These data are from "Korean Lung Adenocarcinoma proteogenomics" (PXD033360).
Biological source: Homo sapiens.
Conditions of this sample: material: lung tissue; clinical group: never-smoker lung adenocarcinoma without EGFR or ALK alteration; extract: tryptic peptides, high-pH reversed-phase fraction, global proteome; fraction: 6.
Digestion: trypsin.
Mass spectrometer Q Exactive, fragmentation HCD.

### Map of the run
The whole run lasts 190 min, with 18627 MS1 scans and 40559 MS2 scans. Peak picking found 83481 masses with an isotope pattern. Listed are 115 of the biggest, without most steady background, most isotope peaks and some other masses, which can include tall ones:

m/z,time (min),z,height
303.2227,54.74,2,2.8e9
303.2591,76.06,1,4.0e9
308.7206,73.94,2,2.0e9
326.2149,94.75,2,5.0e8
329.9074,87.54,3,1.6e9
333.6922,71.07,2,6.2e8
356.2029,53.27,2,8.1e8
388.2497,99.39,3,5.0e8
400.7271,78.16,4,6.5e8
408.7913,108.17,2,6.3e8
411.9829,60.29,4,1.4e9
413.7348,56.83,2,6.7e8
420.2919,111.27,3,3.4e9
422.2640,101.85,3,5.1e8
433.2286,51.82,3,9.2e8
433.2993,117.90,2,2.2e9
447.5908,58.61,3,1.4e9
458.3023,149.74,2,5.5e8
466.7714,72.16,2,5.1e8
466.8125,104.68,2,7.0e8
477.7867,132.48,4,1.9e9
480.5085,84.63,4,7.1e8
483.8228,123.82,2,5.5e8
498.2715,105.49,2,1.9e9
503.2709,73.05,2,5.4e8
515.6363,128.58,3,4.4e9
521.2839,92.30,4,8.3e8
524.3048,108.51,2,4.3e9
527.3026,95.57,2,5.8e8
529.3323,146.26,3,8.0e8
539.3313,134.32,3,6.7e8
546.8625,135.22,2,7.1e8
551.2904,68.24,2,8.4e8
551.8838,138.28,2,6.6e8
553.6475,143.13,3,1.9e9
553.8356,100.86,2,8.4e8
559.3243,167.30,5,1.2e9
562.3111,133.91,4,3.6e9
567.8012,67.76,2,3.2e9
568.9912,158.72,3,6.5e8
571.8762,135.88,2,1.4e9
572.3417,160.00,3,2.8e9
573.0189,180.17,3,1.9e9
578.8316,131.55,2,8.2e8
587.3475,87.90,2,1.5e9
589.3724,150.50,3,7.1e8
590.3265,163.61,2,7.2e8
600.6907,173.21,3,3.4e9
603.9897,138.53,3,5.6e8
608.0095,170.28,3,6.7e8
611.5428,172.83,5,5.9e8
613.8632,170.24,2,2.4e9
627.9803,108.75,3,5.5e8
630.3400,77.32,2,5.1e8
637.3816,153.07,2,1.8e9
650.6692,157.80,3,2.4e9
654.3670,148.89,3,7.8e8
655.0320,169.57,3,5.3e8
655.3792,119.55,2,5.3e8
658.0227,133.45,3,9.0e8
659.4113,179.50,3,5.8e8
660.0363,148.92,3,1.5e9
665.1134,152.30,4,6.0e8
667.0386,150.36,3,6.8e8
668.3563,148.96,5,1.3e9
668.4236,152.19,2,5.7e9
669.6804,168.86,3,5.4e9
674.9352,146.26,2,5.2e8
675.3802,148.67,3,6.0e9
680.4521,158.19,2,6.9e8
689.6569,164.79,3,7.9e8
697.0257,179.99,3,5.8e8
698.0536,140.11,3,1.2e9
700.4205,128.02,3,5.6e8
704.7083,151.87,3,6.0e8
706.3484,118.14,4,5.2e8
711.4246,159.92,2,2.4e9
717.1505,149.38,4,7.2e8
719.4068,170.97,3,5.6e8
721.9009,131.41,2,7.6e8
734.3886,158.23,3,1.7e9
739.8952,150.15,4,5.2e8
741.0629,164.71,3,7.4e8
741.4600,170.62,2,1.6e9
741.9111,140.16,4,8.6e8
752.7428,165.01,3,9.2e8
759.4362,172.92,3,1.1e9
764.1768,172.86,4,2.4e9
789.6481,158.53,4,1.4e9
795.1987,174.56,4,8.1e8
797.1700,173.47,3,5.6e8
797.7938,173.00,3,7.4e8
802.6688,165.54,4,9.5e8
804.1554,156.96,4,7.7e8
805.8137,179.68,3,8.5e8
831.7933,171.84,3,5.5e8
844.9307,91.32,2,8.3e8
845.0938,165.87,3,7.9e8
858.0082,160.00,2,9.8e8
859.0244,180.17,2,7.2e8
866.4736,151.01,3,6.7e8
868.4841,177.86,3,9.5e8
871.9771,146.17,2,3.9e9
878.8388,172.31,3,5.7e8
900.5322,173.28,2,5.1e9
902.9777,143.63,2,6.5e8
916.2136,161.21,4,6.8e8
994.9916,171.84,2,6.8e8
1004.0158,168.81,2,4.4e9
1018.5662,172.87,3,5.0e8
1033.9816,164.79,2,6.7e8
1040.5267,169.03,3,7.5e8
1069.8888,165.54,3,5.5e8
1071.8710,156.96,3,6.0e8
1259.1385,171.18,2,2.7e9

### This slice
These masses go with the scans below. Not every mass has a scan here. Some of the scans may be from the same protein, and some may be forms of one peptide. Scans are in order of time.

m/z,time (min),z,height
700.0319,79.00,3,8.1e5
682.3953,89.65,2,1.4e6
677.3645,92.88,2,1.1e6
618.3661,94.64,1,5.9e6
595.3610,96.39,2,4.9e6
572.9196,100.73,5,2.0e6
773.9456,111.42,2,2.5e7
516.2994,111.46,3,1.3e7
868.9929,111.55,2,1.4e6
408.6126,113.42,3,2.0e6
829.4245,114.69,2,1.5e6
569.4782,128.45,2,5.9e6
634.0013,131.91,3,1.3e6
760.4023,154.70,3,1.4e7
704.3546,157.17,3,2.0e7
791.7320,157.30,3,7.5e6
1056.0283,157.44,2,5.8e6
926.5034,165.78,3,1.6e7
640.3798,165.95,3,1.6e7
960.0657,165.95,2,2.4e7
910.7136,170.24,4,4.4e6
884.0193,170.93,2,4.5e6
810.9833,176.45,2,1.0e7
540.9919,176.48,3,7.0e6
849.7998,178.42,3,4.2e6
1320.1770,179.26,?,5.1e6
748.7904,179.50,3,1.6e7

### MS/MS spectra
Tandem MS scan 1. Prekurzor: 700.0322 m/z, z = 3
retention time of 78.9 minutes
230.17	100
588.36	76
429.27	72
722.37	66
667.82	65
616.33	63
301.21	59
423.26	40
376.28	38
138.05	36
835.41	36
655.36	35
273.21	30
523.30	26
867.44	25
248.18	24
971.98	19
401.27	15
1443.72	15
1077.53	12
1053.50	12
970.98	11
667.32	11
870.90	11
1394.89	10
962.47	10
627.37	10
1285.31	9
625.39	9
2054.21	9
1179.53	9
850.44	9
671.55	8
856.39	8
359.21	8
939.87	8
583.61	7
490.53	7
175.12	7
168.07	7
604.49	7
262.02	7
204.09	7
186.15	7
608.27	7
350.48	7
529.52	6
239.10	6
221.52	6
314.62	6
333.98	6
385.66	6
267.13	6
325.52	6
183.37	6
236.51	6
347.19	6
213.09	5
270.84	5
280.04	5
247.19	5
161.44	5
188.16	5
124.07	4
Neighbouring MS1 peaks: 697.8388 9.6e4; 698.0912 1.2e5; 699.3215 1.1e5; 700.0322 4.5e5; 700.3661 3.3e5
Ions assigned:
* 376.28 = y1+
* 588.36 = y3+
* 423.26 = y5++
* 523.30 = y7++
* 616.33 = y9++
* 1443.72 = y11+
* 722.37 = y11++
* 835.41 = y13++
* 301.21 = b1+
* 429.27 = b2+
* 655.36 = b4+
* 867.44 = b6+
* 1053.50 = b8+
* 273.21 = a1+
* 401.27 = a2+
* 627.37 = a4+
* 213.09 = internal-PD
* 230.17 = whole tag
Putative IDs: {"[TMT6plex]-AQPEPDGEAETRPDK[TMT6plex]": "almost certain"}

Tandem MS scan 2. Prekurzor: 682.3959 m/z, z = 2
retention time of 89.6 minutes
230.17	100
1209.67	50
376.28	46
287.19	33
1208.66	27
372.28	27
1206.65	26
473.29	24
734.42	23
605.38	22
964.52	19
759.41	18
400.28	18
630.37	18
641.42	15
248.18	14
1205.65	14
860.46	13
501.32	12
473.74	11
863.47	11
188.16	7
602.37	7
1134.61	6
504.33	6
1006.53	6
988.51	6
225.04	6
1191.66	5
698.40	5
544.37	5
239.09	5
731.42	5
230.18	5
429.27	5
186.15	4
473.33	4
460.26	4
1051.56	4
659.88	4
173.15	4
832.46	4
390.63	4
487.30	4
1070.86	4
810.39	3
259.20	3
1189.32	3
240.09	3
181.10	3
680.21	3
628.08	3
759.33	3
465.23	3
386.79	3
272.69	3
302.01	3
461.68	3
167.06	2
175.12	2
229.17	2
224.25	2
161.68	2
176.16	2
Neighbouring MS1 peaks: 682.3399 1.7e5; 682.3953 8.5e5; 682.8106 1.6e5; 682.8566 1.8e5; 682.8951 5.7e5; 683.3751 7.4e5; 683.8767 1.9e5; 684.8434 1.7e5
Ions assigned:
* 376.28 = y1+
* 504.33 = y2+
* 605.38 = y3+
* 734.42 = y4+
* 863.47 = y5+
* 964.52 = y6+
* 287.19 = b1+
* 400.28 = b2+
* 501.32 = b3+
* 630.37 = b4+
* 759.41 = b5+
* 860.46 = b6+
* 988.51 = b7+
* 487.30 = y2-NH3+
* 259.20 = a1+
* 372.28 = a2+
* 473.33 = a3+
* 602.37 = a4+
* 731.42 = a5+
* 832.46 = a6+
* 230.17 = whole tag
Putative IDs: {"[TMT6plex]-GITEETQK[TMT6plex]": "almost certain"}

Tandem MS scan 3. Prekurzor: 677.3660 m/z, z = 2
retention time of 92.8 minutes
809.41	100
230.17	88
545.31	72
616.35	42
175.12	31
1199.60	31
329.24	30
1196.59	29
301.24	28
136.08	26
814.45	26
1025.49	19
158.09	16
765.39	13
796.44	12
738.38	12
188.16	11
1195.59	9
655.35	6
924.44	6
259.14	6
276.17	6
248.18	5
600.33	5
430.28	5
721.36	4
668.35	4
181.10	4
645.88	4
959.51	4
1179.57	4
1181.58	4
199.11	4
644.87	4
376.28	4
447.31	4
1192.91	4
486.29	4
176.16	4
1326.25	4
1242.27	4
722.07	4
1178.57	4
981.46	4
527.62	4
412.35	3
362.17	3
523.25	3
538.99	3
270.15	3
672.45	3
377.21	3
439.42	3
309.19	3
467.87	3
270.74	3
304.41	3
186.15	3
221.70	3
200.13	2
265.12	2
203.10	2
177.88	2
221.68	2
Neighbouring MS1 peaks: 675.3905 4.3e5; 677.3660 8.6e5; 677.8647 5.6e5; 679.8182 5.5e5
Ions assigned:
* 175.12 = y1+
* 276.17 = y2+
* 377.21 = y3+
* 738.38 = y6+
* 809.41 = y7+
* 924.44 = y8+
* 1025.49 = y9+
* 329.24 = b1+
* 430.28 = b2+
* 545.31 = b3+
* 616.35 = b4+
* 814.45 = b6+
* 158.09 = y1-NH3+
* 259.14 = y2-NH3+
* 523.25 = y4-NH3+
* 721.36 = y6-NH3+
* 796.44 = b6-H2O+
* 959.51 = b7-H2O+
* 301.24 = a1+
* 668.35 = p-H2O++
* 181.10 = internal-PT-H2O
* 199.11 = internal-PT
* 203.10 = internal-TT
* 265.12 = internal-TY
* 270.15 = internal-APT
* 362.17 = internal-PTY
* 136.08 = immonium Y
* 230.17 = whole tag
Putative IDs: {"[TMT6plex]-VTDAPTYTTR": "almost certain"}

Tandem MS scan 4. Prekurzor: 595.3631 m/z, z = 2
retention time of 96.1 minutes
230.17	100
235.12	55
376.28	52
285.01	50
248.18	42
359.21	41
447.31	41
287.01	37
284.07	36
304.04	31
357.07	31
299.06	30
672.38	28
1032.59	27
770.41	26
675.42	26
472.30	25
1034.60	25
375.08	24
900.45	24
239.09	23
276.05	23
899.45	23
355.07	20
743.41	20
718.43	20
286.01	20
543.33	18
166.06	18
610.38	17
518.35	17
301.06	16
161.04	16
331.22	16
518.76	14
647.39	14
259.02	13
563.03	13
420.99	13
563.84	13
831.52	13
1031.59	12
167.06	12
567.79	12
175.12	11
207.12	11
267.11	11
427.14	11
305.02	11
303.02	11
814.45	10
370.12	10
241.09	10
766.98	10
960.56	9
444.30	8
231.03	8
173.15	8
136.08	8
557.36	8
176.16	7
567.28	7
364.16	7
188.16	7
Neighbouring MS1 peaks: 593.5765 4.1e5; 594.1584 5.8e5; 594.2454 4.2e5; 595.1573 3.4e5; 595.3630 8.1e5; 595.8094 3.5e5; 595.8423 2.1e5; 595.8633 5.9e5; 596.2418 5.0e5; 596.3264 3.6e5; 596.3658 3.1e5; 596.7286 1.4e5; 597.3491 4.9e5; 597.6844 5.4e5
Ions assigned:
* 376.28 = y1+
* 447.31 = y2+
* 518.35 = y3+
* 647.39 = y4+
* 718.43 = y5+
* 831.52 = y6+
* 359.21 = b1+
* 472.30 = b2+
* 543.33 = b3+
* 672.38 = b4+
* 743.41 = b5+
* 814.45 = b6+
* 331.22 = a1+
* 444.30 = a2+
* 230.17 = whole tag
Putative IDs: {"[TMT6plex]-ELAEAAK[TMT6plex]": "almost certain"}

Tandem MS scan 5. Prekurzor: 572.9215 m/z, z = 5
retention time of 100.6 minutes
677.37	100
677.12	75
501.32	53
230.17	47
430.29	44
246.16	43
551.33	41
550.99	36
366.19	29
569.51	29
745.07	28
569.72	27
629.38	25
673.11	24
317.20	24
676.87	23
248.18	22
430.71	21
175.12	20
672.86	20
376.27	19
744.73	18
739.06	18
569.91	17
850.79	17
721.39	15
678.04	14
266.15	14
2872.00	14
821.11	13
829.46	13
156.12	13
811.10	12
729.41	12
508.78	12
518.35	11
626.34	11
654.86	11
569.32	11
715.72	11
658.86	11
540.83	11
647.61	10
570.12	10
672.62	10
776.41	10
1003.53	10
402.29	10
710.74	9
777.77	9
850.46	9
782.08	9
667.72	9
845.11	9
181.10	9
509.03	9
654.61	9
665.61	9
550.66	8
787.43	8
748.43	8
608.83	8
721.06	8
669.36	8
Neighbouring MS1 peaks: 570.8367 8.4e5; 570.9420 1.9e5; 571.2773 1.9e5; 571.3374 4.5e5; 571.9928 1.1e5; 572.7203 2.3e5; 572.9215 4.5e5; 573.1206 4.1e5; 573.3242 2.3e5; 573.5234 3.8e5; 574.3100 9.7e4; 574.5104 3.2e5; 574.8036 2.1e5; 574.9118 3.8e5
Ions assigned: none made
Putative IDs: unassigned

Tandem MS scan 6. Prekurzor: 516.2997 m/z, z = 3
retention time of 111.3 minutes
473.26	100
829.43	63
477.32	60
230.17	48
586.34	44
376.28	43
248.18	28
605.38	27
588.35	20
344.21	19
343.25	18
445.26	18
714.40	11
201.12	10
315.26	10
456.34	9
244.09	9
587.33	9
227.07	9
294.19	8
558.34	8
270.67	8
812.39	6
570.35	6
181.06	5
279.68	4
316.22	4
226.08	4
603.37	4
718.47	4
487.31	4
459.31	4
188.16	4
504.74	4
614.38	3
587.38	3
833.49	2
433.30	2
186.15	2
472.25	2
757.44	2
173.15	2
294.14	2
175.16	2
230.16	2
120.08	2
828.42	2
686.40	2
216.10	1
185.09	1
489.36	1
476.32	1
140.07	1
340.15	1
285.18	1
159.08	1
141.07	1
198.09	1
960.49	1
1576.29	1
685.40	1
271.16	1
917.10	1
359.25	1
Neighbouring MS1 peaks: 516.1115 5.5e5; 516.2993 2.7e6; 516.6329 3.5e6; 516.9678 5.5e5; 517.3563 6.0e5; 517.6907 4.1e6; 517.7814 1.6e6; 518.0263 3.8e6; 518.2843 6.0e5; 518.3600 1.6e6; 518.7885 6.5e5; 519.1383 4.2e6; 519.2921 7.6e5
Ions assigned:
* 376.28 = y1+
* 477.32 = y2+
* 605.38 = y3+
* 718.47 = y4+
* 833.49 = y5+
* 344.21 = b1+
* 473.26 = b2+
* 586.34 = b3+
* 714.40 = b4+
* 829.43 = b5+
* 359.25 = y1-NH3+
* 459.31 = y2-H2O+
* 230.16 = y2-H2O++
* 588.35 = y3-NH3+
* 294.19 = y3-H2O++
* 812.39 = b5-NH3+
* 316.22 = a1+
* 445.26 = a2+
* 558.34 = a3+
* 686.40 = a4+
* 216.10 = internal-QD-CO
* 244.09 = internal-QD
* 230.17 = whole tag
Putative IDs: {"[TMT6plex]-NEIQDLQTK[TMT6plex]": "almost certain"}

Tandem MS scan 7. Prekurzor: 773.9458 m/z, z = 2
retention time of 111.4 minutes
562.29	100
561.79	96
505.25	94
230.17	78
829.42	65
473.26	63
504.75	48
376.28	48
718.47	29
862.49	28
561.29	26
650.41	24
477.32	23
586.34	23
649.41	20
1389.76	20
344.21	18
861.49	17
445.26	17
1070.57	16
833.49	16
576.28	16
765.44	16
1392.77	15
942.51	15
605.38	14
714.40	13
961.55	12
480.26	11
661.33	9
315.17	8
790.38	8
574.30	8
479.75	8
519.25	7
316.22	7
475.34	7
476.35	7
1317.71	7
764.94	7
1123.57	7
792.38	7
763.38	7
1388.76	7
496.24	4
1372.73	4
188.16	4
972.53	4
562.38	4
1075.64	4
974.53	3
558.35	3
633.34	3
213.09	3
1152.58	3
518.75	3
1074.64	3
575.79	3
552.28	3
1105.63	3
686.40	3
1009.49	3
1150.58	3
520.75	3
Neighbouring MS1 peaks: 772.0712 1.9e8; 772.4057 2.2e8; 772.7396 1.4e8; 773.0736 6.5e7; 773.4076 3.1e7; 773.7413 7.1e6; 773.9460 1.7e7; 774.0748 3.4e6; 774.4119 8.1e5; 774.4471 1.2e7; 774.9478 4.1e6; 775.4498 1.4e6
The same neutral mass as scan 6, at another charge and at about the same time. Recurring here: that scan's b3+, b4+, b5+, y1+, y2+, y3+, y4+ and y5+.
Ions assigned:
* 376.28 = y1+
* 477.32 = y2+
* 605.38 = y3+
* 718.47 = y4+
* 833.49 = y5+
* 961.55 = y6+
* 1074.64 = y7+
* 344.21 = b1+
* 473.26 = b2+
* 586.34 = b3+
* 714.40 = b4+
* 829.42 = b5+
* 942.51 = b6+
* 1070.57 = b7+
* 316.22 = a1+
* 445.26 = a2+
* 558.35 = a3+
* 686.40 = a4+
* 764.94 = p-H2O++
* 765.44 = p-NH3++
* 230.17 = whole tag
* 1075.64 = y7+ 13C
Putative IDs: {"[TMT6plex]-NEIQDLQTK[TMT6plex]": "almost certain"}

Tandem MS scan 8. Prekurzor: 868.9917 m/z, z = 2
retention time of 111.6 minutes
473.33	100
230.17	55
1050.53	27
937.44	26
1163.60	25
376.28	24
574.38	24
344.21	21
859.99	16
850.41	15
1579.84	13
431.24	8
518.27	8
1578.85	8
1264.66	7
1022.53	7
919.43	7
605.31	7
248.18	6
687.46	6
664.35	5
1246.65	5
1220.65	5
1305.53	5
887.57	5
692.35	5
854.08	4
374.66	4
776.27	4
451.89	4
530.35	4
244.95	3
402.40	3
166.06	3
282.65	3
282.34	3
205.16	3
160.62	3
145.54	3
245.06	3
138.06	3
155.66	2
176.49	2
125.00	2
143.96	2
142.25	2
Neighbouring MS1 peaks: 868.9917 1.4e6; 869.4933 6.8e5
Ions assigned:
* 376.28 = y1+
* 473.33 = y2+
* 574.38 = y3+
* 687.46 = y4+
* 887.57 = y6+
* 344.21 = b1+
* 431.24 = b2+
* 518.27 = b3+
* 605.31 = b4+
* 692.35 = b5+
* 850.41 = b7+
* 937.44 = b8+
* 1050.53 = b9+
* 1163.60 = b10+
* 1264.66 = b11+
* 919.43 = b8-H2O+
* 1246.65 = b11-H2O+
* 664.35 = a5+
* 1022.53 = a9+
* 859.99 = p-H2O++
* 230.17 = whole tag
Putative IDs: {"[TMT6plex]-NSSSSGTSLLTPK[TMT6plex]": "almost certain"}

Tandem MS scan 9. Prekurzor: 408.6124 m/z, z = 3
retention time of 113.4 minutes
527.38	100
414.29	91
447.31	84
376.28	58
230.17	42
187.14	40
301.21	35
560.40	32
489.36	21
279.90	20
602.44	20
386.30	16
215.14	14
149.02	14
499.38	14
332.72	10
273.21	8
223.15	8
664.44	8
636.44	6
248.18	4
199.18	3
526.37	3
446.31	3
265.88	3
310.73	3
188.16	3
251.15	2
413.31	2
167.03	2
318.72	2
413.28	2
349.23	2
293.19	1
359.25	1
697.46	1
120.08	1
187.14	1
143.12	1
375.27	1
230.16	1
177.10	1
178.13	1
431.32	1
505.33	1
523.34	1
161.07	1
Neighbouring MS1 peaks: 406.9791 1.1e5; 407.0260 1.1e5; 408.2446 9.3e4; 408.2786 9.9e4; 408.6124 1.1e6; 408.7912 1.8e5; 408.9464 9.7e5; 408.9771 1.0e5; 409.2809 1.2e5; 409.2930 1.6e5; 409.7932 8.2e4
Ions assigned:
* 376.28 = y1+
* 447.31 = y2+
* 560.40 = y3+
* 697.46 = y4+
* 349.23 = y4++
* 301.21 = b1+
* 414.29 = b2+
* 527.38 = b3+
* 664.44 = b4+
* 332.72 = b4++
* 359.25 = y1-NH3+
* 273.21 = a1+
* 386.30 = a2+
* 499.38 = a3+
* 636.44 = a4+
* 223.15 = internal-LH-CO
* 251.15 = internal-LH
* 230.17 = whole tag
Putative IDs: {"[TMT6plex]-ALLHIAK[TMT6plex]": "almost certain"}

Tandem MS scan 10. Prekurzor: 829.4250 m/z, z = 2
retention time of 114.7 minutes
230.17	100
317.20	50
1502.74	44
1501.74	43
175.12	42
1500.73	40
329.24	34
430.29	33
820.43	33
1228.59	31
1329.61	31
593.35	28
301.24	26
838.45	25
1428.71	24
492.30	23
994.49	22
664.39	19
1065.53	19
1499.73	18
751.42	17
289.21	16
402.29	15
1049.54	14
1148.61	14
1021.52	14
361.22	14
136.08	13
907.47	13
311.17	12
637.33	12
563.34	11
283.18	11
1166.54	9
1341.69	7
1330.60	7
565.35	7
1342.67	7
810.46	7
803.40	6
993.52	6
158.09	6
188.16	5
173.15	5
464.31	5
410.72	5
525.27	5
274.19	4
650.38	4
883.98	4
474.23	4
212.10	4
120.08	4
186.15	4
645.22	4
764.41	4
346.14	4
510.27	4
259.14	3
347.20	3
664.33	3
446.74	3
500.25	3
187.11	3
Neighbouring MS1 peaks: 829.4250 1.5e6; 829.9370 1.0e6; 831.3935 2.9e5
Ions assigned:
* 175.12 = y1+
* 274.19 = y2+
* 361.22 = y3+
* 637.33 = y5+
* 1166.54 = y10+
* 1329.61 = y11+
* 329.24 = b1+
* 492.30 = b2+
* 563.34 = b3+
* 650.38 = b4+
* 764.41 = b5+
* 1021.52 = b7+
* 158.09 = y1-NH3+
* 301.24 = a1+
* 464.31 = a2+
* 993.52 = a7+
* 120.08 = immonium F
* 136.08 = immonium Y
* 230.17 = whole tag
Putative IDs: {"[TMT6plex]-VYASNQEFESVR": "almost certain"}

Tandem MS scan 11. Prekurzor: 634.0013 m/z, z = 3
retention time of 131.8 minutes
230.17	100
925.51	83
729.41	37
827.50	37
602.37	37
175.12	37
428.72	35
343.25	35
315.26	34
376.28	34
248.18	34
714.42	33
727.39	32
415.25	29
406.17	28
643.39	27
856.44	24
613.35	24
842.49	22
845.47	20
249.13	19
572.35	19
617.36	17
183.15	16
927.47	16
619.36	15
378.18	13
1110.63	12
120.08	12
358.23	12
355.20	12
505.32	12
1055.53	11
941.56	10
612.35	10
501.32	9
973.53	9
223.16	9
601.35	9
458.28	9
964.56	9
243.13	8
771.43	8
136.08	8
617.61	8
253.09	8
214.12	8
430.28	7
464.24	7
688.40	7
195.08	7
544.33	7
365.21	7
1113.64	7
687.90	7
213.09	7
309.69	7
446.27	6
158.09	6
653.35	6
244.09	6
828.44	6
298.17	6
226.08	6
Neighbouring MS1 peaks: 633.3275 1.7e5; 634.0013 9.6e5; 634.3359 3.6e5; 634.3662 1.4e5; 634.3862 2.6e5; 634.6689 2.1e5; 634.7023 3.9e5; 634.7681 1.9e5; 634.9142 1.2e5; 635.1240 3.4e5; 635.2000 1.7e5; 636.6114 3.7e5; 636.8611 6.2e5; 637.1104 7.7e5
Ions assigned:
* 175.12 = y1+
* 430.28 = y4+
* 501.32 = y5+
* 572.35 = y6+
* 643.39 = y7+
* 714.42 = y8+
* 845.47 = y9+
* 973.53 = y10+
* 358.23 = b1+
* 415.25 = b2+
* 613.35 = b4+
* 727.39 = b5+
* 856.44 = b6+
* 927.47 = b7+
* 1055.53 = b8+
* 158.09 = y1-NH3+
* 828.44 = y9-NH3+
* 214.12 = internal-AAA
* 230.17 = whole tag
Putative IDs: {"[TMT6plex]-QGPTNEAQMAAAAALAR": "almost certain"}

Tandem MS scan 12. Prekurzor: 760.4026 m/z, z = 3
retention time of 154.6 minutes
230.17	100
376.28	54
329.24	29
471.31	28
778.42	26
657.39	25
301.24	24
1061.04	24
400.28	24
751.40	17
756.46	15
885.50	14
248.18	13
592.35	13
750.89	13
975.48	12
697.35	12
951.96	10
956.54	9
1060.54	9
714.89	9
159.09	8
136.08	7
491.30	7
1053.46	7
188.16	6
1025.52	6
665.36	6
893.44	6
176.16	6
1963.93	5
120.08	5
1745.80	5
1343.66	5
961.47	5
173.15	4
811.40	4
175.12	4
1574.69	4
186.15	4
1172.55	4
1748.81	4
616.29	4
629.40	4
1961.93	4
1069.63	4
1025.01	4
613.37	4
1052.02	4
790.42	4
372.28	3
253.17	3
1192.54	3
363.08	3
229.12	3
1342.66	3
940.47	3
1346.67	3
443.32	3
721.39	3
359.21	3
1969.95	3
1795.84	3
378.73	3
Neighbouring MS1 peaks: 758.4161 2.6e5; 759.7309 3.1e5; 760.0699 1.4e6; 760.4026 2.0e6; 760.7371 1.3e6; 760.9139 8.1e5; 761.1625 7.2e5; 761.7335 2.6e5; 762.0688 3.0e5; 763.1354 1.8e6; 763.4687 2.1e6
Ions assigned:
* 376.28 = y1+
* 491.30 = y2+
* 592.35 = y3+
* 721.39 = y4+
* 778.42 = y5+
* 893.44 = y6+
* 697.35 = y10++
* 811.40 = y12++
* 975.48 = y15++
* 329.24 = b1+
* 400.28 = b2+
* 471.31 = b3+
* 657.39 = b4+
* 756.46 = b5+
* 885.50 = b6+
* 956.54 = b7+
* 1069.63 = b8+
* 613.37 = b9++
* 750.89 = b11++
* 951.96 = b15++
* 1192.54 = y8-NH3+
* 301.24 = a1+
* 372.28 = a2+
* 443.32 = a3+
* 629.40 = a4+
* 229.12 = internal-VE
* 159.09 = immonium W
* 230.17 = whole tag
* 751.40 = b11++ 13C
Putative IDs: {"[TMT6plex]-VAAWVEALRC[Carbamidomethyl]DGETDK[TMT6plex] selected as M+1": "almost certain"}

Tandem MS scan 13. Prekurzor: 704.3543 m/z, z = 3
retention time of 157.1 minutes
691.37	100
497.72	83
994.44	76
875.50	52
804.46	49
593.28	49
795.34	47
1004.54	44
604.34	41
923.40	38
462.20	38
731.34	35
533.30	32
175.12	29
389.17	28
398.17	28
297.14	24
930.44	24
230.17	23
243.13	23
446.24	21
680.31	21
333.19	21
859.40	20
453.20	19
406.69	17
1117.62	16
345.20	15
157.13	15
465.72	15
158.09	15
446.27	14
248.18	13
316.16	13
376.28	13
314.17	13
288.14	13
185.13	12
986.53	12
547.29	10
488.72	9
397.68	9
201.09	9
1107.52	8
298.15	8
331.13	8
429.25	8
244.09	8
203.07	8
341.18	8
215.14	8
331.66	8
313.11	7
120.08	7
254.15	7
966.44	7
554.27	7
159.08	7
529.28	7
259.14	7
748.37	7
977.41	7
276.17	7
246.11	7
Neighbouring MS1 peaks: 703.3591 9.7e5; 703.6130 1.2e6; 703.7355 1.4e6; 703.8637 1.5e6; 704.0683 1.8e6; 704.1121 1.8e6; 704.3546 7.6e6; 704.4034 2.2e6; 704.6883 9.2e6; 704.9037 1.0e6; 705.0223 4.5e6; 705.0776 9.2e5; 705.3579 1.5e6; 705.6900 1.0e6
Ions assigned:
* 175.12 = y1+
* 276.17 = y2+
* 333.19 = y3+
* 446.27 = y4+
* 533.30 = y5+
* 604.34 = y6+
* 691.37 = y7+
* 804.46 = y8+
* 875.50 = y9+
* 1004.54 = y10+
* 1117.62 = y11+
* 345.20 = b1+
* 446.24 = b2+
* 593.28 = b3+
* 680.31 = b4+
* 795.34 = b5+
* 923.40 = b6+
* 994.44 = b7+
* 1107.52 = b8+
* 158.09 = y1-NH3+
* 259.14 = y2-NH3+
* 316.16 = y3-NH3+
* 429.25 = y4-NH3+
* 986.53 = y10-H2O+
* 529.28 = b3-CH4SO+
* 731.34 = b5-CH4SO+
* 859.40 = b6-CH4SO+
* 930.44 = b7-CH4SO+
* 977.41 = b7-NH3+
* 966.44 = a7+
* 157.13 = internal-AL-CO
* 159.08 = internal-SA
* 185.13 = internal-AL
* 201.09 = internal-EA
* 203.07 = internal-SD
* 215.14 = internal-LE-CO
* 243.13 = internal-LE
* 244.09 = internal-DQ
* 246.11 = internal-SAS
* 313.11 = internal-SDQ-H2O
* 314.17 = internal-ALE
* 331.13 = internal-SDQ
* 230.17 = whole tag
Putative IDs: {"[TMT6plex]-DTM[Oxidation]SDQALEALSASLGTR": "almost certain"}

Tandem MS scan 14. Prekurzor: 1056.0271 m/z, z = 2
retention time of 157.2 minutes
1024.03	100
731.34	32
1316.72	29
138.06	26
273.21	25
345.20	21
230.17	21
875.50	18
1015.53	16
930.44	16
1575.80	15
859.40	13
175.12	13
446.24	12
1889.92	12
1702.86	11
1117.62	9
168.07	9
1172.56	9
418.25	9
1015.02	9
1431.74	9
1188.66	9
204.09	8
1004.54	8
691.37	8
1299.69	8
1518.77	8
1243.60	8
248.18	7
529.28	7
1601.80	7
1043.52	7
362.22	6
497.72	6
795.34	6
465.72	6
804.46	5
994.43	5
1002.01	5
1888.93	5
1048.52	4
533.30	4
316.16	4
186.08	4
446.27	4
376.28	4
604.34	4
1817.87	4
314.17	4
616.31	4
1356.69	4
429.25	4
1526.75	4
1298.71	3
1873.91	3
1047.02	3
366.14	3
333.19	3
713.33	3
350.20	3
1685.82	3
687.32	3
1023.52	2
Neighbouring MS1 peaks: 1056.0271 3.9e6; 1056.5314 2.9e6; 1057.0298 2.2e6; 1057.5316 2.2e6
The same neutral mass as scan 13, at another charge and at about the same time. The peaks in common include scan 13's y4+, y5+, y6+, y7+, y8+, y9+, y10+ and y11+.
Ions assigned:
* 175.12 = y1+
* 333.19 = y3+
* 446.27 = y4+
* 533.30 = y5+
* 604.34 = y6+
* 691.37 = y7+
* 804.46 = y8+
* 875.50 = y9+
* 1004.54 = y10+
* 1117.62 = y11+
* 1188.66 = y12+
* 1316.72 = y13+
* 1431.74 = y14+
* 1518.77 = y15+
* 345.20 = b1+
* 446.24 = b2+
* 795.34 = b5+
* 994.43 = b7+
* 316.16 = y3-NH3+
* 429.25 = y4-NH3+
* 1298.71 = y13-H2O+
* 1299.69 = y13-NH3+
* 1601.80 = y16-CH4SO+
* 1702.86 = y17-CH4SO+
* 529.28 = b3-CH4SO+
* 616.31 = b4-CH4SO+
* 731.34 = b5-CH4SO+
* 859.40 = b6-CH4SO+
* 930.44 = b7-CH4SO+
* 1043.52 = b8-CH4SO+
* 1172.56 = b9-CH4SO+
* 1243.60 = b10-CH4SO+
* 1356.69 = b11-CH4SO+
* 1817.87 = b16-H2O+
* 418.25 = a2+
* 1024.03 = p-CH4SO++
* 1047.02 = p-H2O++
* 314.17 = internal-ALE
* 230.17 = whole tag
Putative IDs: {"[TMT6plex]-DTM[Oxidation]SDQALEALSASLGTR": "almost certain"}

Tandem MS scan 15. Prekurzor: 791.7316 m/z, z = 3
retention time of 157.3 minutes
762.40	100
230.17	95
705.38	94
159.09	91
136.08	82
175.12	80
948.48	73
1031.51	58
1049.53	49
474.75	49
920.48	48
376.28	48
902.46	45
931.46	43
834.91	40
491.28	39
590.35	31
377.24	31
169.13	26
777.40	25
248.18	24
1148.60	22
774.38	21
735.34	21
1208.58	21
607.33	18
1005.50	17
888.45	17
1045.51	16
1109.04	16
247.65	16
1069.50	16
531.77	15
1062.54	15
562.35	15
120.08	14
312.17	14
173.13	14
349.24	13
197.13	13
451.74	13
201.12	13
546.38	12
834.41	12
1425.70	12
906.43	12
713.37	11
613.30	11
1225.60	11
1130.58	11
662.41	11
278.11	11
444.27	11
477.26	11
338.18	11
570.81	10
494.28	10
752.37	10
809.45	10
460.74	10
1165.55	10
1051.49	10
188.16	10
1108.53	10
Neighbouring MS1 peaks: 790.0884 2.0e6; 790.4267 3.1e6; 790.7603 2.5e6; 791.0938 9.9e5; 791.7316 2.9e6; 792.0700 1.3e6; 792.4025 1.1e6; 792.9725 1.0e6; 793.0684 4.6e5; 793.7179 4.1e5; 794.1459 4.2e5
Ions assigned:
* 175.12 = y1+
* 494.28 = y3+
* 247.65 = y3++
* 312.17 = y4++
* 752.37 = y5+
* 474.75 = y7++
* 1062.54 = y8+
* 531.77 = y8++
* 1225.60 = y9+
* 613.30 = y9++
* 834.91 = y13++
* 377.24 = b1+
* 491.28 = b2+
* 590.35 = b3+
* 705.38 = b4+
* 762.40 = b5+
* 948.48 = b6+
* 1049.53 = b7+
* 1148.60 = b8+
* 1425.70 = b10+
* 477.26 = y3-NH3+
* 735.34 = y5-NH3+
* 834.41 = y6-NH3+
* 1045.51 = y8-NH3+
* 1208.58 = y9-NH3+
* 1031.51 = b7-H2O+
* 1130.58 = b8-H2O+
* 349.24 = a1+
* 562.35 = a3+
* 920.48 = a6+
* 169.13 = internal-PV-CO
* 173.13 = internal-TV-CO
* 197.13 = internal-PV
* 201.12 = internal-TV
* 278.11 = internal-YN
* 774.38 = internal-PVEEYR
* 120.08 = immonium F
* 136.08 = immonium Y
* 159.09 = immonium W
* 230.17 = whole tag
Putative IDs: {"[TMT6plex]-FNVDGWTVYNPVEEYRR": "almost certain"}

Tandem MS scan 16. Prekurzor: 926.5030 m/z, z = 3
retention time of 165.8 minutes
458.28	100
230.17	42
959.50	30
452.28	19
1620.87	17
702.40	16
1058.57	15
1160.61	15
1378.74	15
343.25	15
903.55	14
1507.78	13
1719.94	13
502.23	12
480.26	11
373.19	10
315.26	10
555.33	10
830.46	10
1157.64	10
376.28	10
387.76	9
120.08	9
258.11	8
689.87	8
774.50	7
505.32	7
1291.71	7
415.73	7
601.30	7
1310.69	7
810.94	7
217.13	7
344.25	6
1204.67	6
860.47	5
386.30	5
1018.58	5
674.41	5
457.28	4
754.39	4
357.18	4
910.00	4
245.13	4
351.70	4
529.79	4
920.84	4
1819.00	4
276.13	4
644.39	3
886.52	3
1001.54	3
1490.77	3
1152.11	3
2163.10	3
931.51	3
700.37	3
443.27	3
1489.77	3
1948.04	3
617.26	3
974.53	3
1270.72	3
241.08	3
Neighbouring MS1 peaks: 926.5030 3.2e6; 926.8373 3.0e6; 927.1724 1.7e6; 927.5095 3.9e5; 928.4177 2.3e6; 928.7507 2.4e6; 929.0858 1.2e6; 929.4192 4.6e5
Ions assigned:
* 376.28 = y1+
* 505.32 = y2+
* 774.50 = y4+
* 387.76 = y4++
* 903.55 = y5+
* 452.28 = y5++
* 1018.58 = y6+
* 1204.67 = y8+
* 1291.71 = y9+
* 1378.74 = y10+
* 689.87 = y10++
* 1507.78 = y11+
* 754.39 = y11++
* 1620.87 = y12+
* 810.94 = y12++
* 1719.94 = y13+
* 860.47 = y13++
* 1819.00 = y14+
* 910.00 = y14++
* 1948.04 = y15+
* 974.53 = y15++
* 1160.61 = y18++
* 343.25 = b1+
* 458.28 = b2+
* 555.33 = b3+
* 702.40 = b4+
* 830.46 = b5+
* 959.50 = b6+
* 1058.57 = b7+
* 1157.64 = b8+
* 1270.72 = b9+
* 644.39 = y3-NH3+
* 886.52 = y5-NH3+
* 443.27 = y5-H2O++
* 1001.54 = y6-NH3+
* 1489.77 = y11-H2O+
* 1490.77 = y11-NH3+
* 1152.11 = y18-NH3++
* 315.26 = a1+
* 674.41 = a4+
* 931.51 = a6+
* 920.84 = p-NH3+++
* 217.13 = internal-PF-CO
* 245.13 = internal-PF
* 258.11 = internal-QE
* 276.13 = internal-FQ
* 357.18 = internal-QEV
* 373.19 = internal-PFQ
* 502.23 = internal-PFQE
* 601.30 = internal-PFQEV
* 700.37 = internal-PFQEVV
* 120.08 = immonium F
* 230.17 = whole tag
Putative IDs: {"[TMT6plex]-LDPFQEVVLESSSVDELREK[TMT6plex]": "almost certain"}

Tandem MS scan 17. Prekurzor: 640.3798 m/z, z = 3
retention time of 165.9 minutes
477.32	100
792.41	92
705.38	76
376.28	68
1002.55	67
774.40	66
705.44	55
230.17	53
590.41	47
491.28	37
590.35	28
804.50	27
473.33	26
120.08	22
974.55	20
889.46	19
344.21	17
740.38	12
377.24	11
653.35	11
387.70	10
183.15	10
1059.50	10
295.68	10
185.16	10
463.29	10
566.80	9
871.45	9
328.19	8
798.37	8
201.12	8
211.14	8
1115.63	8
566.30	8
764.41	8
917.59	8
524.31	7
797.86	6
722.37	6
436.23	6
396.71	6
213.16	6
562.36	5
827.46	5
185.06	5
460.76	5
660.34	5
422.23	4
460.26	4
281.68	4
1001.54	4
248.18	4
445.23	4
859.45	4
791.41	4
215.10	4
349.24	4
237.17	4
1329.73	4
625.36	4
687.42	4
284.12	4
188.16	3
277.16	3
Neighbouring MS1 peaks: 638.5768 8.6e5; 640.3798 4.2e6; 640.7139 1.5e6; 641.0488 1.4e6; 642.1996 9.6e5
Ions assigned:
* 376.28 = y1+
* 477.32 = y2+
* 590.41 = y3+
* 705.44 = y4+
* 804.50 = y5+
* 917.59 = y6+
* 344.21 = b1+
* 491.28 = b2+
* 590.35 = b3+
* 705.38 = b4+
* 792.41 = b5+
* 889.46 = b6+
* 1002.55 = b7+
* 1115.63 = b8+
* 1329.73 = b10+
* 687.42 = y4-H2O+
* 774.40 = b5-H2O+
* 871.45 = b6-H2O+
* 463.29 = a2+
* 562.36 = a3+
* 764.41 = a5+
* 974.55 = a7+
* 183.15 = internal-PI-CO
* 185.16 = internal-IV-CO
* 211.14 = internal-PI
* 213.16 = internal-IV
* 215.10 = internal-VD
* 328.19 = internal-IVD
* 120.08 = immonium F
* 230.17 = whole tag
Putative IDs: {"[TMT6plex]-NFVDSPIIVDITK[TMT6plex]": "almost certain"}

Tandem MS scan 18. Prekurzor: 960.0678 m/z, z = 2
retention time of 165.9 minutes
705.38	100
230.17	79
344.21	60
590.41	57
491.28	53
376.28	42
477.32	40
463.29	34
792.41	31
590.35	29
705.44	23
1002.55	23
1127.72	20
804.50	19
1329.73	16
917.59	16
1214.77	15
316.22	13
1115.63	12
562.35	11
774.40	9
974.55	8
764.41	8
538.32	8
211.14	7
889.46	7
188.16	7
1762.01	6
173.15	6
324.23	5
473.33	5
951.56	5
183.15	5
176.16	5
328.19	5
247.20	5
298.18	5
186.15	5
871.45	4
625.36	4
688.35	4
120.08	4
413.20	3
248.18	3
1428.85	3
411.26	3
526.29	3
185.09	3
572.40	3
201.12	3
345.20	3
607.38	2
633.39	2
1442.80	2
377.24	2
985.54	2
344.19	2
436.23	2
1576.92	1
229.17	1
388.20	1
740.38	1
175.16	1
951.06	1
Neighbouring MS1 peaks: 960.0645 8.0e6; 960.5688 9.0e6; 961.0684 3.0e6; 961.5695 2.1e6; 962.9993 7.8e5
Same neutral mass as scan 17, at another charge and at about the same time. Recurring here: that scan's b8+, b10+, y1+, y2+, y3+, y4+, y5+ and y6+.
Ions assigned:
* 376.28 = y1+
* 477.32 = y2+
* 590.41 = y3+
* 705.44 = y4+
* 804.50 = y5+
* 917.59 = y6+
* 1127.72 = y8+
* 1214.77 = y9+
* 1428.85 = y11+
* 344.21 = b1+
* 491.28 = b2+
* 590.35 = b3+
* 705.38 = b4+
* 792.41 = b5+
* 889.46 = b6+
* 1002.55 = b7+
* 1115.63 = b8+
* 1329.73 = b10+
* 1442.80 = b11+
* 572.40 = y3-H2O+
* 688.35 = b4-NH3+
* 774.40 = b5-H2O+
* 871.45 = b6-H2O+
* 316.22 = a1+
* 463.29 = a2+
* 562.35 = a3+
* 764.41 = a5+
* 974.55 = a7+
* 951.06 = p-H2O++
* 951.56 = p-NH3++
* 183.15 = internal-PI-CO
* 185.09 = internal-SP
* 211.14 = internal-PI
* 298.18 = internal-SPI
* 324.23 = internal-PII
* 328.19 = internal-IVD
* 411.26 = internal-SPII
* 413.20 = internal-DSPI
* 538.32 = internal-PIIVD
* 120.08 = immonium F
* 230.17 = whole tag
Putative IDs: {"[TMT6plex]-NFVDSPIIVDITK[TMT6plex]": "almost certain"}

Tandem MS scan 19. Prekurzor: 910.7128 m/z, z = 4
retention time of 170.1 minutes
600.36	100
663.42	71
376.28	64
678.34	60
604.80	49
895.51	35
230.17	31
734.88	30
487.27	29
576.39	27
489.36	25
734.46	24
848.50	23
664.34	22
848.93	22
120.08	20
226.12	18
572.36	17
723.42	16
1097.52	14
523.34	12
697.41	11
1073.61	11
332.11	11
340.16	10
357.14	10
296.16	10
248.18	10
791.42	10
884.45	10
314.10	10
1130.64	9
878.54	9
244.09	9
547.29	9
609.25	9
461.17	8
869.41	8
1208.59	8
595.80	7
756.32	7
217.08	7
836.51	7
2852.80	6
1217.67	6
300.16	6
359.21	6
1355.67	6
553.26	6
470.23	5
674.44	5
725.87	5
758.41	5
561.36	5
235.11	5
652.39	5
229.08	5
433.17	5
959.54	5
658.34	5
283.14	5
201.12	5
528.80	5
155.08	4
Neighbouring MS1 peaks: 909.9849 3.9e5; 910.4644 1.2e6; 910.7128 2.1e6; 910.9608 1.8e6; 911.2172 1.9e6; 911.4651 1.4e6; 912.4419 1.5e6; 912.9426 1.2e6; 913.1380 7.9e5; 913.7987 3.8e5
Ions assigned:
* 376.28 = y1+
* 489.36 = y2+
* 576.39 = y3+
* 663.42 = y4+
* 734.46 = y5+
* 848.50 = y6+
* 1073.61 = y8+
* 1130.64 = y9+
* 1217.67 = y10+
* 359.21 = b1+
* 487.27 = b2+
* 600.36 = b3+
* 697.41 = b4+
* 959.54 = y7-NH3+
* 528.80 = y8-NH3++
* 1208.59 = b9-CH4SO+
* 1355.67 = b10-CH4SO+
* 572.36 = a3+
* 155.08 = internal-GP
* 201.12 = internal-LS
* 217.08 = internal-SE
* 226.12 = internal-PQ
* 235.11 = internal-FS
* 283.14 = internal-GPQ
* 300.16 = internal-LDA
* 314.10 = internal-SED-H2O
* 332.11 = internal-SED
* 340.16 = internal-PQN
* 120.08 = immonium F
* 230.17 = whole tag
Putative IDs: {"[TMT6plex]-EQLPPM[Oxidation]SEDFLLDALSEDFSGPQNASSLK[TMT6plex]": "highly likely"}

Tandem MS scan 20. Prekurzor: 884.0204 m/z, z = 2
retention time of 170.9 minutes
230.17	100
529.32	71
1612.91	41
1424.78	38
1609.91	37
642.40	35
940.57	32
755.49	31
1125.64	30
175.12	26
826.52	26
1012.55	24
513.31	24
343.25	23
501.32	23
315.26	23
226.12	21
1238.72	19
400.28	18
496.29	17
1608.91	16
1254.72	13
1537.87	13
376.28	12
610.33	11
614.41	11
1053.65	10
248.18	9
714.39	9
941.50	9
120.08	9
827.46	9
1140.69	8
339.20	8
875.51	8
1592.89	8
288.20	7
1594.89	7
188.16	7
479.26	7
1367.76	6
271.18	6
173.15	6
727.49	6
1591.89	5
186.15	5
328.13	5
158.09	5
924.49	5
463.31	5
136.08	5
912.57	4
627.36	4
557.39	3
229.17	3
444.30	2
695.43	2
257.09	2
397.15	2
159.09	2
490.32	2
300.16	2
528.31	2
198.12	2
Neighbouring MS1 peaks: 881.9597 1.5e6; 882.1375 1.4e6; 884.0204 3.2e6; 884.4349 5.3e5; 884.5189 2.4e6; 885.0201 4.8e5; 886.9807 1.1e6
Ions assigned:
* 175.12 = y1+
* 288.20 = y2+
* 513.31 = y4+
* 627.36 = y5+
* 714.39 = y6+
* 1012.55 = y9+
* 1125.64 = y10+
* 1238.72 = y11+
* 1367.76 = y12+
* 1424.78 = y13+
* 343.25 = b1+
* 400.28 = b2+
* 529.32 = b3+
* 642.40 = b4+
* 755.49 = b5+
* 826.52 = b6+
* 940.57 = b7+
* 1053.65 = b8+
* 1140.69 = b9+
* 1254.72 = b10+
* 158.09 = y1-NH3+
* 271.18 = y2-NH3+
* 496.29 = y4-NH3+
* 610.33 = y5-NH3+
* 924.49 = y8-NH3+
* 315.26 = a1+
* 501.32 = a3+
* 614.41 = a4+
* 727.49 = a5+
* 912.57 = a7+
* 875.51 = p-NH3++
* 198.12 = internal-PQ-CO
* 226.12 = internal-PQ
* 300.16 = internal-GEI
* 339.20 = internal-PQL
* 230.17 = whole tag
Putative IDs: {"[TMT6plex]-LGEILANLSNPQLR": "almost certain"}

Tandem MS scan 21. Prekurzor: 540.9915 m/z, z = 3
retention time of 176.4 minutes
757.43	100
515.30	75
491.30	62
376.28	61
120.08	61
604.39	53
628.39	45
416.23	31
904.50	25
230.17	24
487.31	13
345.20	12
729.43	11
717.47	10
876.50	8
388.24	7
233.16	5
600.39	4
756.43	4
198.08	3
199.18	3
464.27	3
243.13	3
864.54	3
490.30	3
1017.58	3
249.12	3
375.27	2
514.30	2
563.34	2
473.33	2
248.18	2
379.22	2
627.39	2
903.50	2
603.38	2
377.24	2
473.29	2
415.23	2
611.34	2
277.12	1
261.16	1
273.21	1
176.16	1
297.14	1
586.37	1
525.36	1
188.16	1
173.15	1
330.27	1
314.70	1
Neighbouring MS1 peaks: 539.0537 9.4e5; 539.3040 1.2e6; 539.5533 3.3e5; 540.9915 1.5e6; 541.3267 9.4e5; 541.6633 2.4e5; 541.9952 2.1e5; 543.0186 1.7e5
Ions assigned:
* 376.28 = y1+
* 491.30 = y2+
* 604.39 = y3+
* 717.47 = y4+
* 864.54 = y5+
* 345.20 = b1+
* 416.23 = b2+
* 515.30 = b3+
* 628.39 = b4+
* 757.43 = b5+
* 904.50 = b6+
* 1017.58 = b7+
* 473.29 = y2-H2O+
* 586.37 = y3-H2O+
* 388.24 = a2+
* 487.31 = a3+
* 600.39 = a4+
* 729.43 = a5+
* 876.50 = a6+
* 233.16 = internal-FL-CO
* 243.13 = internal-IE
* 249.12 = internal-EF-CO
* 261.16 = internal-FL
* 277.12 = internal-EF
* 120.08 = immonium F
* 230.17 = whole tag
Putative IDs: {"[TMT6plex]-DAVIEFLLDK[TMT6plex]": "almost certain"}

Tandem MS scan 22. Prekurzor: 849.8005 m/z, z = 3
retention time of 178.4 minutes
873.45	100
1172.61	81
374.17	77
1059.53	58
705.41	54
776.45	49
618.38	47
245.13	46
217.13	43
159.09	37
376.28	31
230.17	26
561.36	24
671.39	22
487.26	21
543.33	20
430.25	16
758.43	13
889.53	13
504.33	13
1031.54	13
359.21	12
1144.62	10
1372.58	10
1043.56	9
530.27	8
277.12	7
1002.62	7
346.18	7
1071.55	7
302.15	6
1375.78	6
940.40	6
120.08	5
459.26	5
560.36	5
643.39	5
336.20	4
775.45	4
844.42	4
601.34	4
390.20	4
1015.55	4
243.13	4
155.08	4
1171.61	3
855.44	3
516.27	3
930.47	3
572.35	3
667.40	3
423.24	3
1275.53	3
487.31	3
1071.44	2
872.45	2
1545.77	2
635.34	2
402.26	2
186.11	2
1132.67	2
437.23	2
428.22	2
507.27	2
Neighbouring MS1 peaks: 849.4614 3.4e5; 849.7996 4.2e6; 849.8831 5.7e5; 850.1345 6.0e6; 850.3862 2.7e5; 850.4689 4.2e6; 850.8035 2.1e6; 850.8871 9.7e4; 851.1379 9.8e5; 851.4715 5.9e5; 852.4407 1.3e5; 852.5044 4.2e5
Ions assigned:
* 376.28 = y1+
* 504.33 = y2+
* 561.36 = y3+
* 618.38 = y4+
* 705.41 = y5+
* 776.45 = y6+
* 889.53 = y7+
* 1002.62 = y8+
* 1375.78 = y11+
* 359.21 = b1+
* 430.25 = b2+
* 543.33 = b3+
* 671.39 = b4+
* 758.43 = b5+
* 873.45 = b6+
* 1059.53 = b7+
* 1172.61 = b8+
* 1545.77 = b11+
* 487.31 = y2-NH3+
* 855.44 = b6-H2O+
* 402.26 = a2+
* 643.39 = a4+
* 1031.54 = a7+
* 1144.62 = a8+
* 217.13 = internal-PF-CO
* 243.13 = internal-EL
* 245.13 = internal-PF
* 277.12 = internal-FE
* 374.17 = internal-PFE
* 390.20 = internal-FEL
* 487.26 = internal-LPFE
* 120.08 = immonium F
* 159.09 = immonium W
* 230.17 = whole tag
Putative IDs: {"[TMT6plex]-EALQSDWLPFELLASGGQK[TMT6plex]": "almost certain"}

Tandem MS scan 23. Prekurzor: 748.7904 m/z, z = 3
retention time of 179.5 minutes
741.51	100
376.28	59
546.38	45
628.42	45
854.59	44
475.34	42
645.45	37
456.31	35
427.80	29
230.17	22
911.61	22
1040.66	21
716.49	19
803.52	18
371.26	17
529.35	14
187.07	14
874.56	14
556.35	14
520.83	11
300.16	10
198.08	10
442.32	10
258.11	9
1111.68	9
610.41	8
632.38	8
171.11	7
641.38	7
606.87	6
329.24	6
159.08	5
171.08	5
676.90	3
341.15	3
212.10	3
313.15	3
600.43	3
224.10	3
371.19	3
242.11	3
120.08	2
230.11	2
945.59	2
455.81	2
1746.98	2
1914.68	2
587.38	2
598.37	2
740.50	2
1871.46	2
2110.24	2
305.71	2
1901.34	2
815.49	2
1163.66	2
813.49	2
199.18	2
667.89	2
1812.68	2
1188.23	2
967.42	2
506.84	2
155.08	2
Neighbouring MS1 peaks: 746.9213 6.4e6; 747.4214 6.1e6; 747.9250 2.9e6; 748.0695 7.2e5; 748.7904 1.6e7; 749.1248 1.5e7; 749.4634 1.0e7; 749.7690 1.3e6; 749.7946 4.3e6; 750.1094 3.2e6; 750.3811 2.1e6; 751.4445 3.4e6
Ions assigned:
* 376.28 = y1+
* 475.34 = y2+
* 546.38 = y3+
* 645.45 = y4+
* 716.49 = y5+
* 803.52 = y6+
* 874.56 = y7+
* 945.59 = y8+
* 329.24 = b1+
* 442.32 = b2+
* 529.35 = b3+
* 628.42 = b4+
* 741.51 = b5+
* 854.59 = b6+
* 911.61 = b7+
* 1040.66 = b8+
* 1111.68 = b9+
* 610.41 = b4-H2O+
* 600.43 = a4+
* 159.08 = internal-SA
* 171.11 = internal-LG
* 187.07 = internal-GE
* 212.10 = internal-SAA-H2O
* 230.11 = internal-SAA
* 258.11 = internal-GEA
* 300.16 = internal-LGE
* 371.19 = internal-LGEA
* 230.17 = whole tag
Putative IDs: {"[TMT6plex]-VISVILGEATSAASAVAVK[TMT6plex]": "almost certain"}

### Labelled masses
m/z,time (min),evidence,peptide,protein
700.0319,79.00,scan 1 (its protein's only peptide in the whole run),[TMT6plex]-AQPEPDGEAETRPDK[TMT6plex],KANK3 (rests on one peptide)
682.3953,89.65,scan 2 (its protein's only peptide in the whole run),[TMT6plex]-GITEETQK[TMT6plex],MED14 (rests on one peptide)
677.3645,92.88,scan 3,[TMT6plex]-VTDAPTYTTR,CDKN2AIP
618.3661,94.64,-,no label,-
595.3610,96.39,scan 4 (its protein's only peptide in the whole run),[TMT6plex]-ELAEAAK[TMT6plex],ATG16L1 (rests on one peptide)
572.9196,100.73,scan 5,no label,-
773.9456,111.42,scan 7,[TMT6plex]-NEIQDLQTK[TMT6plex],GBP1
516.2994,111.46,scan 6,[TMT6plex]-NEIQDLQTK[TMT6plex],GBP1
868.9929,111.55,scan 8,[TMT6plex]-NSSSSGTSLLTPK[TMT6plex],CDKN2AIP
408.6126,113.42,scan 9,[TMT6plex]-ALLHIAK[TMT6plex],MED24
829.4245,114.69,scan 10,[TMT6plex]-VYASNQEFESVR,USP47
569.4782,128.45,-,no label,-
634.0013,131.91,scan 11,[TMT6plex]-QGPTNEAQMAAAAALAR,UBXN6
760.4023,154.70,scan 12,[TMT6plex]-VAAWVEALRC[Carbamidomethyl]DGETDK[TMT6plex] selected as M+1,CDKN2AIP
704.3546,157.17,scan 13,[TMT6plex]-DTM[Oxidation]SDQALEALSASLGTR,CAST
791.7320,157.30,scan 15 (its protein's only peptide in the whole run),[TMT6plex]-FNVDGWTVYNPVEEYRR,MTM1 (rests on one peptide)
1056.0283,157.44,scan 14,[TMT6plex]-DTM[Oxidation]SDQALEALSASLGTR,CAST
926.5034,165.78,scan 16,[TMT6plex]-LDPFQEVVLESSSVDELREK[TMT6plex],USP47
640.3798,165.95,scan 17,[TMT6plex]-NFVDSPIIVDITK[TMT6plex],GBA1
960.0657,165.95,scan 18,[TMT6plex]-NFVDSPIIVDITK[TMT6plex],GBA1
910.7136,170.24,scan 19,[TMT6plex]-EQLPPM[Oxidation]SEDFLLDALSEDFSGPQNASSLK[TMT6plex],CAST
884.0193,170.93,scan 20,[TMT6plex]-LGEILANLSNPQLR,MED24
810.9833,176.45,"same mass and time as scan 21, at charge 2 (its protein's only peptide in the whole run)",[TMT6plex]-DAVIEFLLDK[TMT6plex],RTF2 (rests on one peptide)
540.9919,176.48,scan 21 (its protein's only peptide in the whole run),[TMT6plex]-DAVIEFLLDK[TMT6plex],RTF2 (rests on one peptide)
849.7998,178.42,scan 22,[TMT6plex]-EALQSDWLPFELLASGGQK[TMT6plex],UBXN6
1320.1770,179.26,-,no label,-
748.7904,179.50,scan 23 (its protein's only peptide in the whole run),[TMT6plex]-VISVILGEATSAASAVAVK[TMT6plex],SMCO3 (rests on one peptide)

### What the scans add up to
- Scans 3, 8 and 12: 3 peptides of CDKN2A-interacting protein (CDKN2AIP, Q9NXV6). These scans cover residues 15-30, 109-118 and 336-348 of its 580 residues.
- Scans 9 and 20: 2 peptides of Mediator of RNA polymerase II transcription subunit 24 (MED24, O75448). These scans cover residues 176-182 and 199-212 of its 989 residues.
- Scans 10 and 16: 2 peptides of Ubiquitin carboxyl-terminal hydrolase 47 (USP47, Q96K76). These scans cover residues 1085-1096 and 1239-1258 of its 1375 residues.
- Scans 11 and 22: 2 peptides of UBX domain-containing protein 6 (UBXN6, Q9BZV1). These scans cover residues 46-62 and 368-386 of its 441 residues.
- Scans 13, 14 and 19: 2 peptides of Calpastatin (CAST, P20810). These scans cover residues 284-301 and 501-529 of its 708 residues.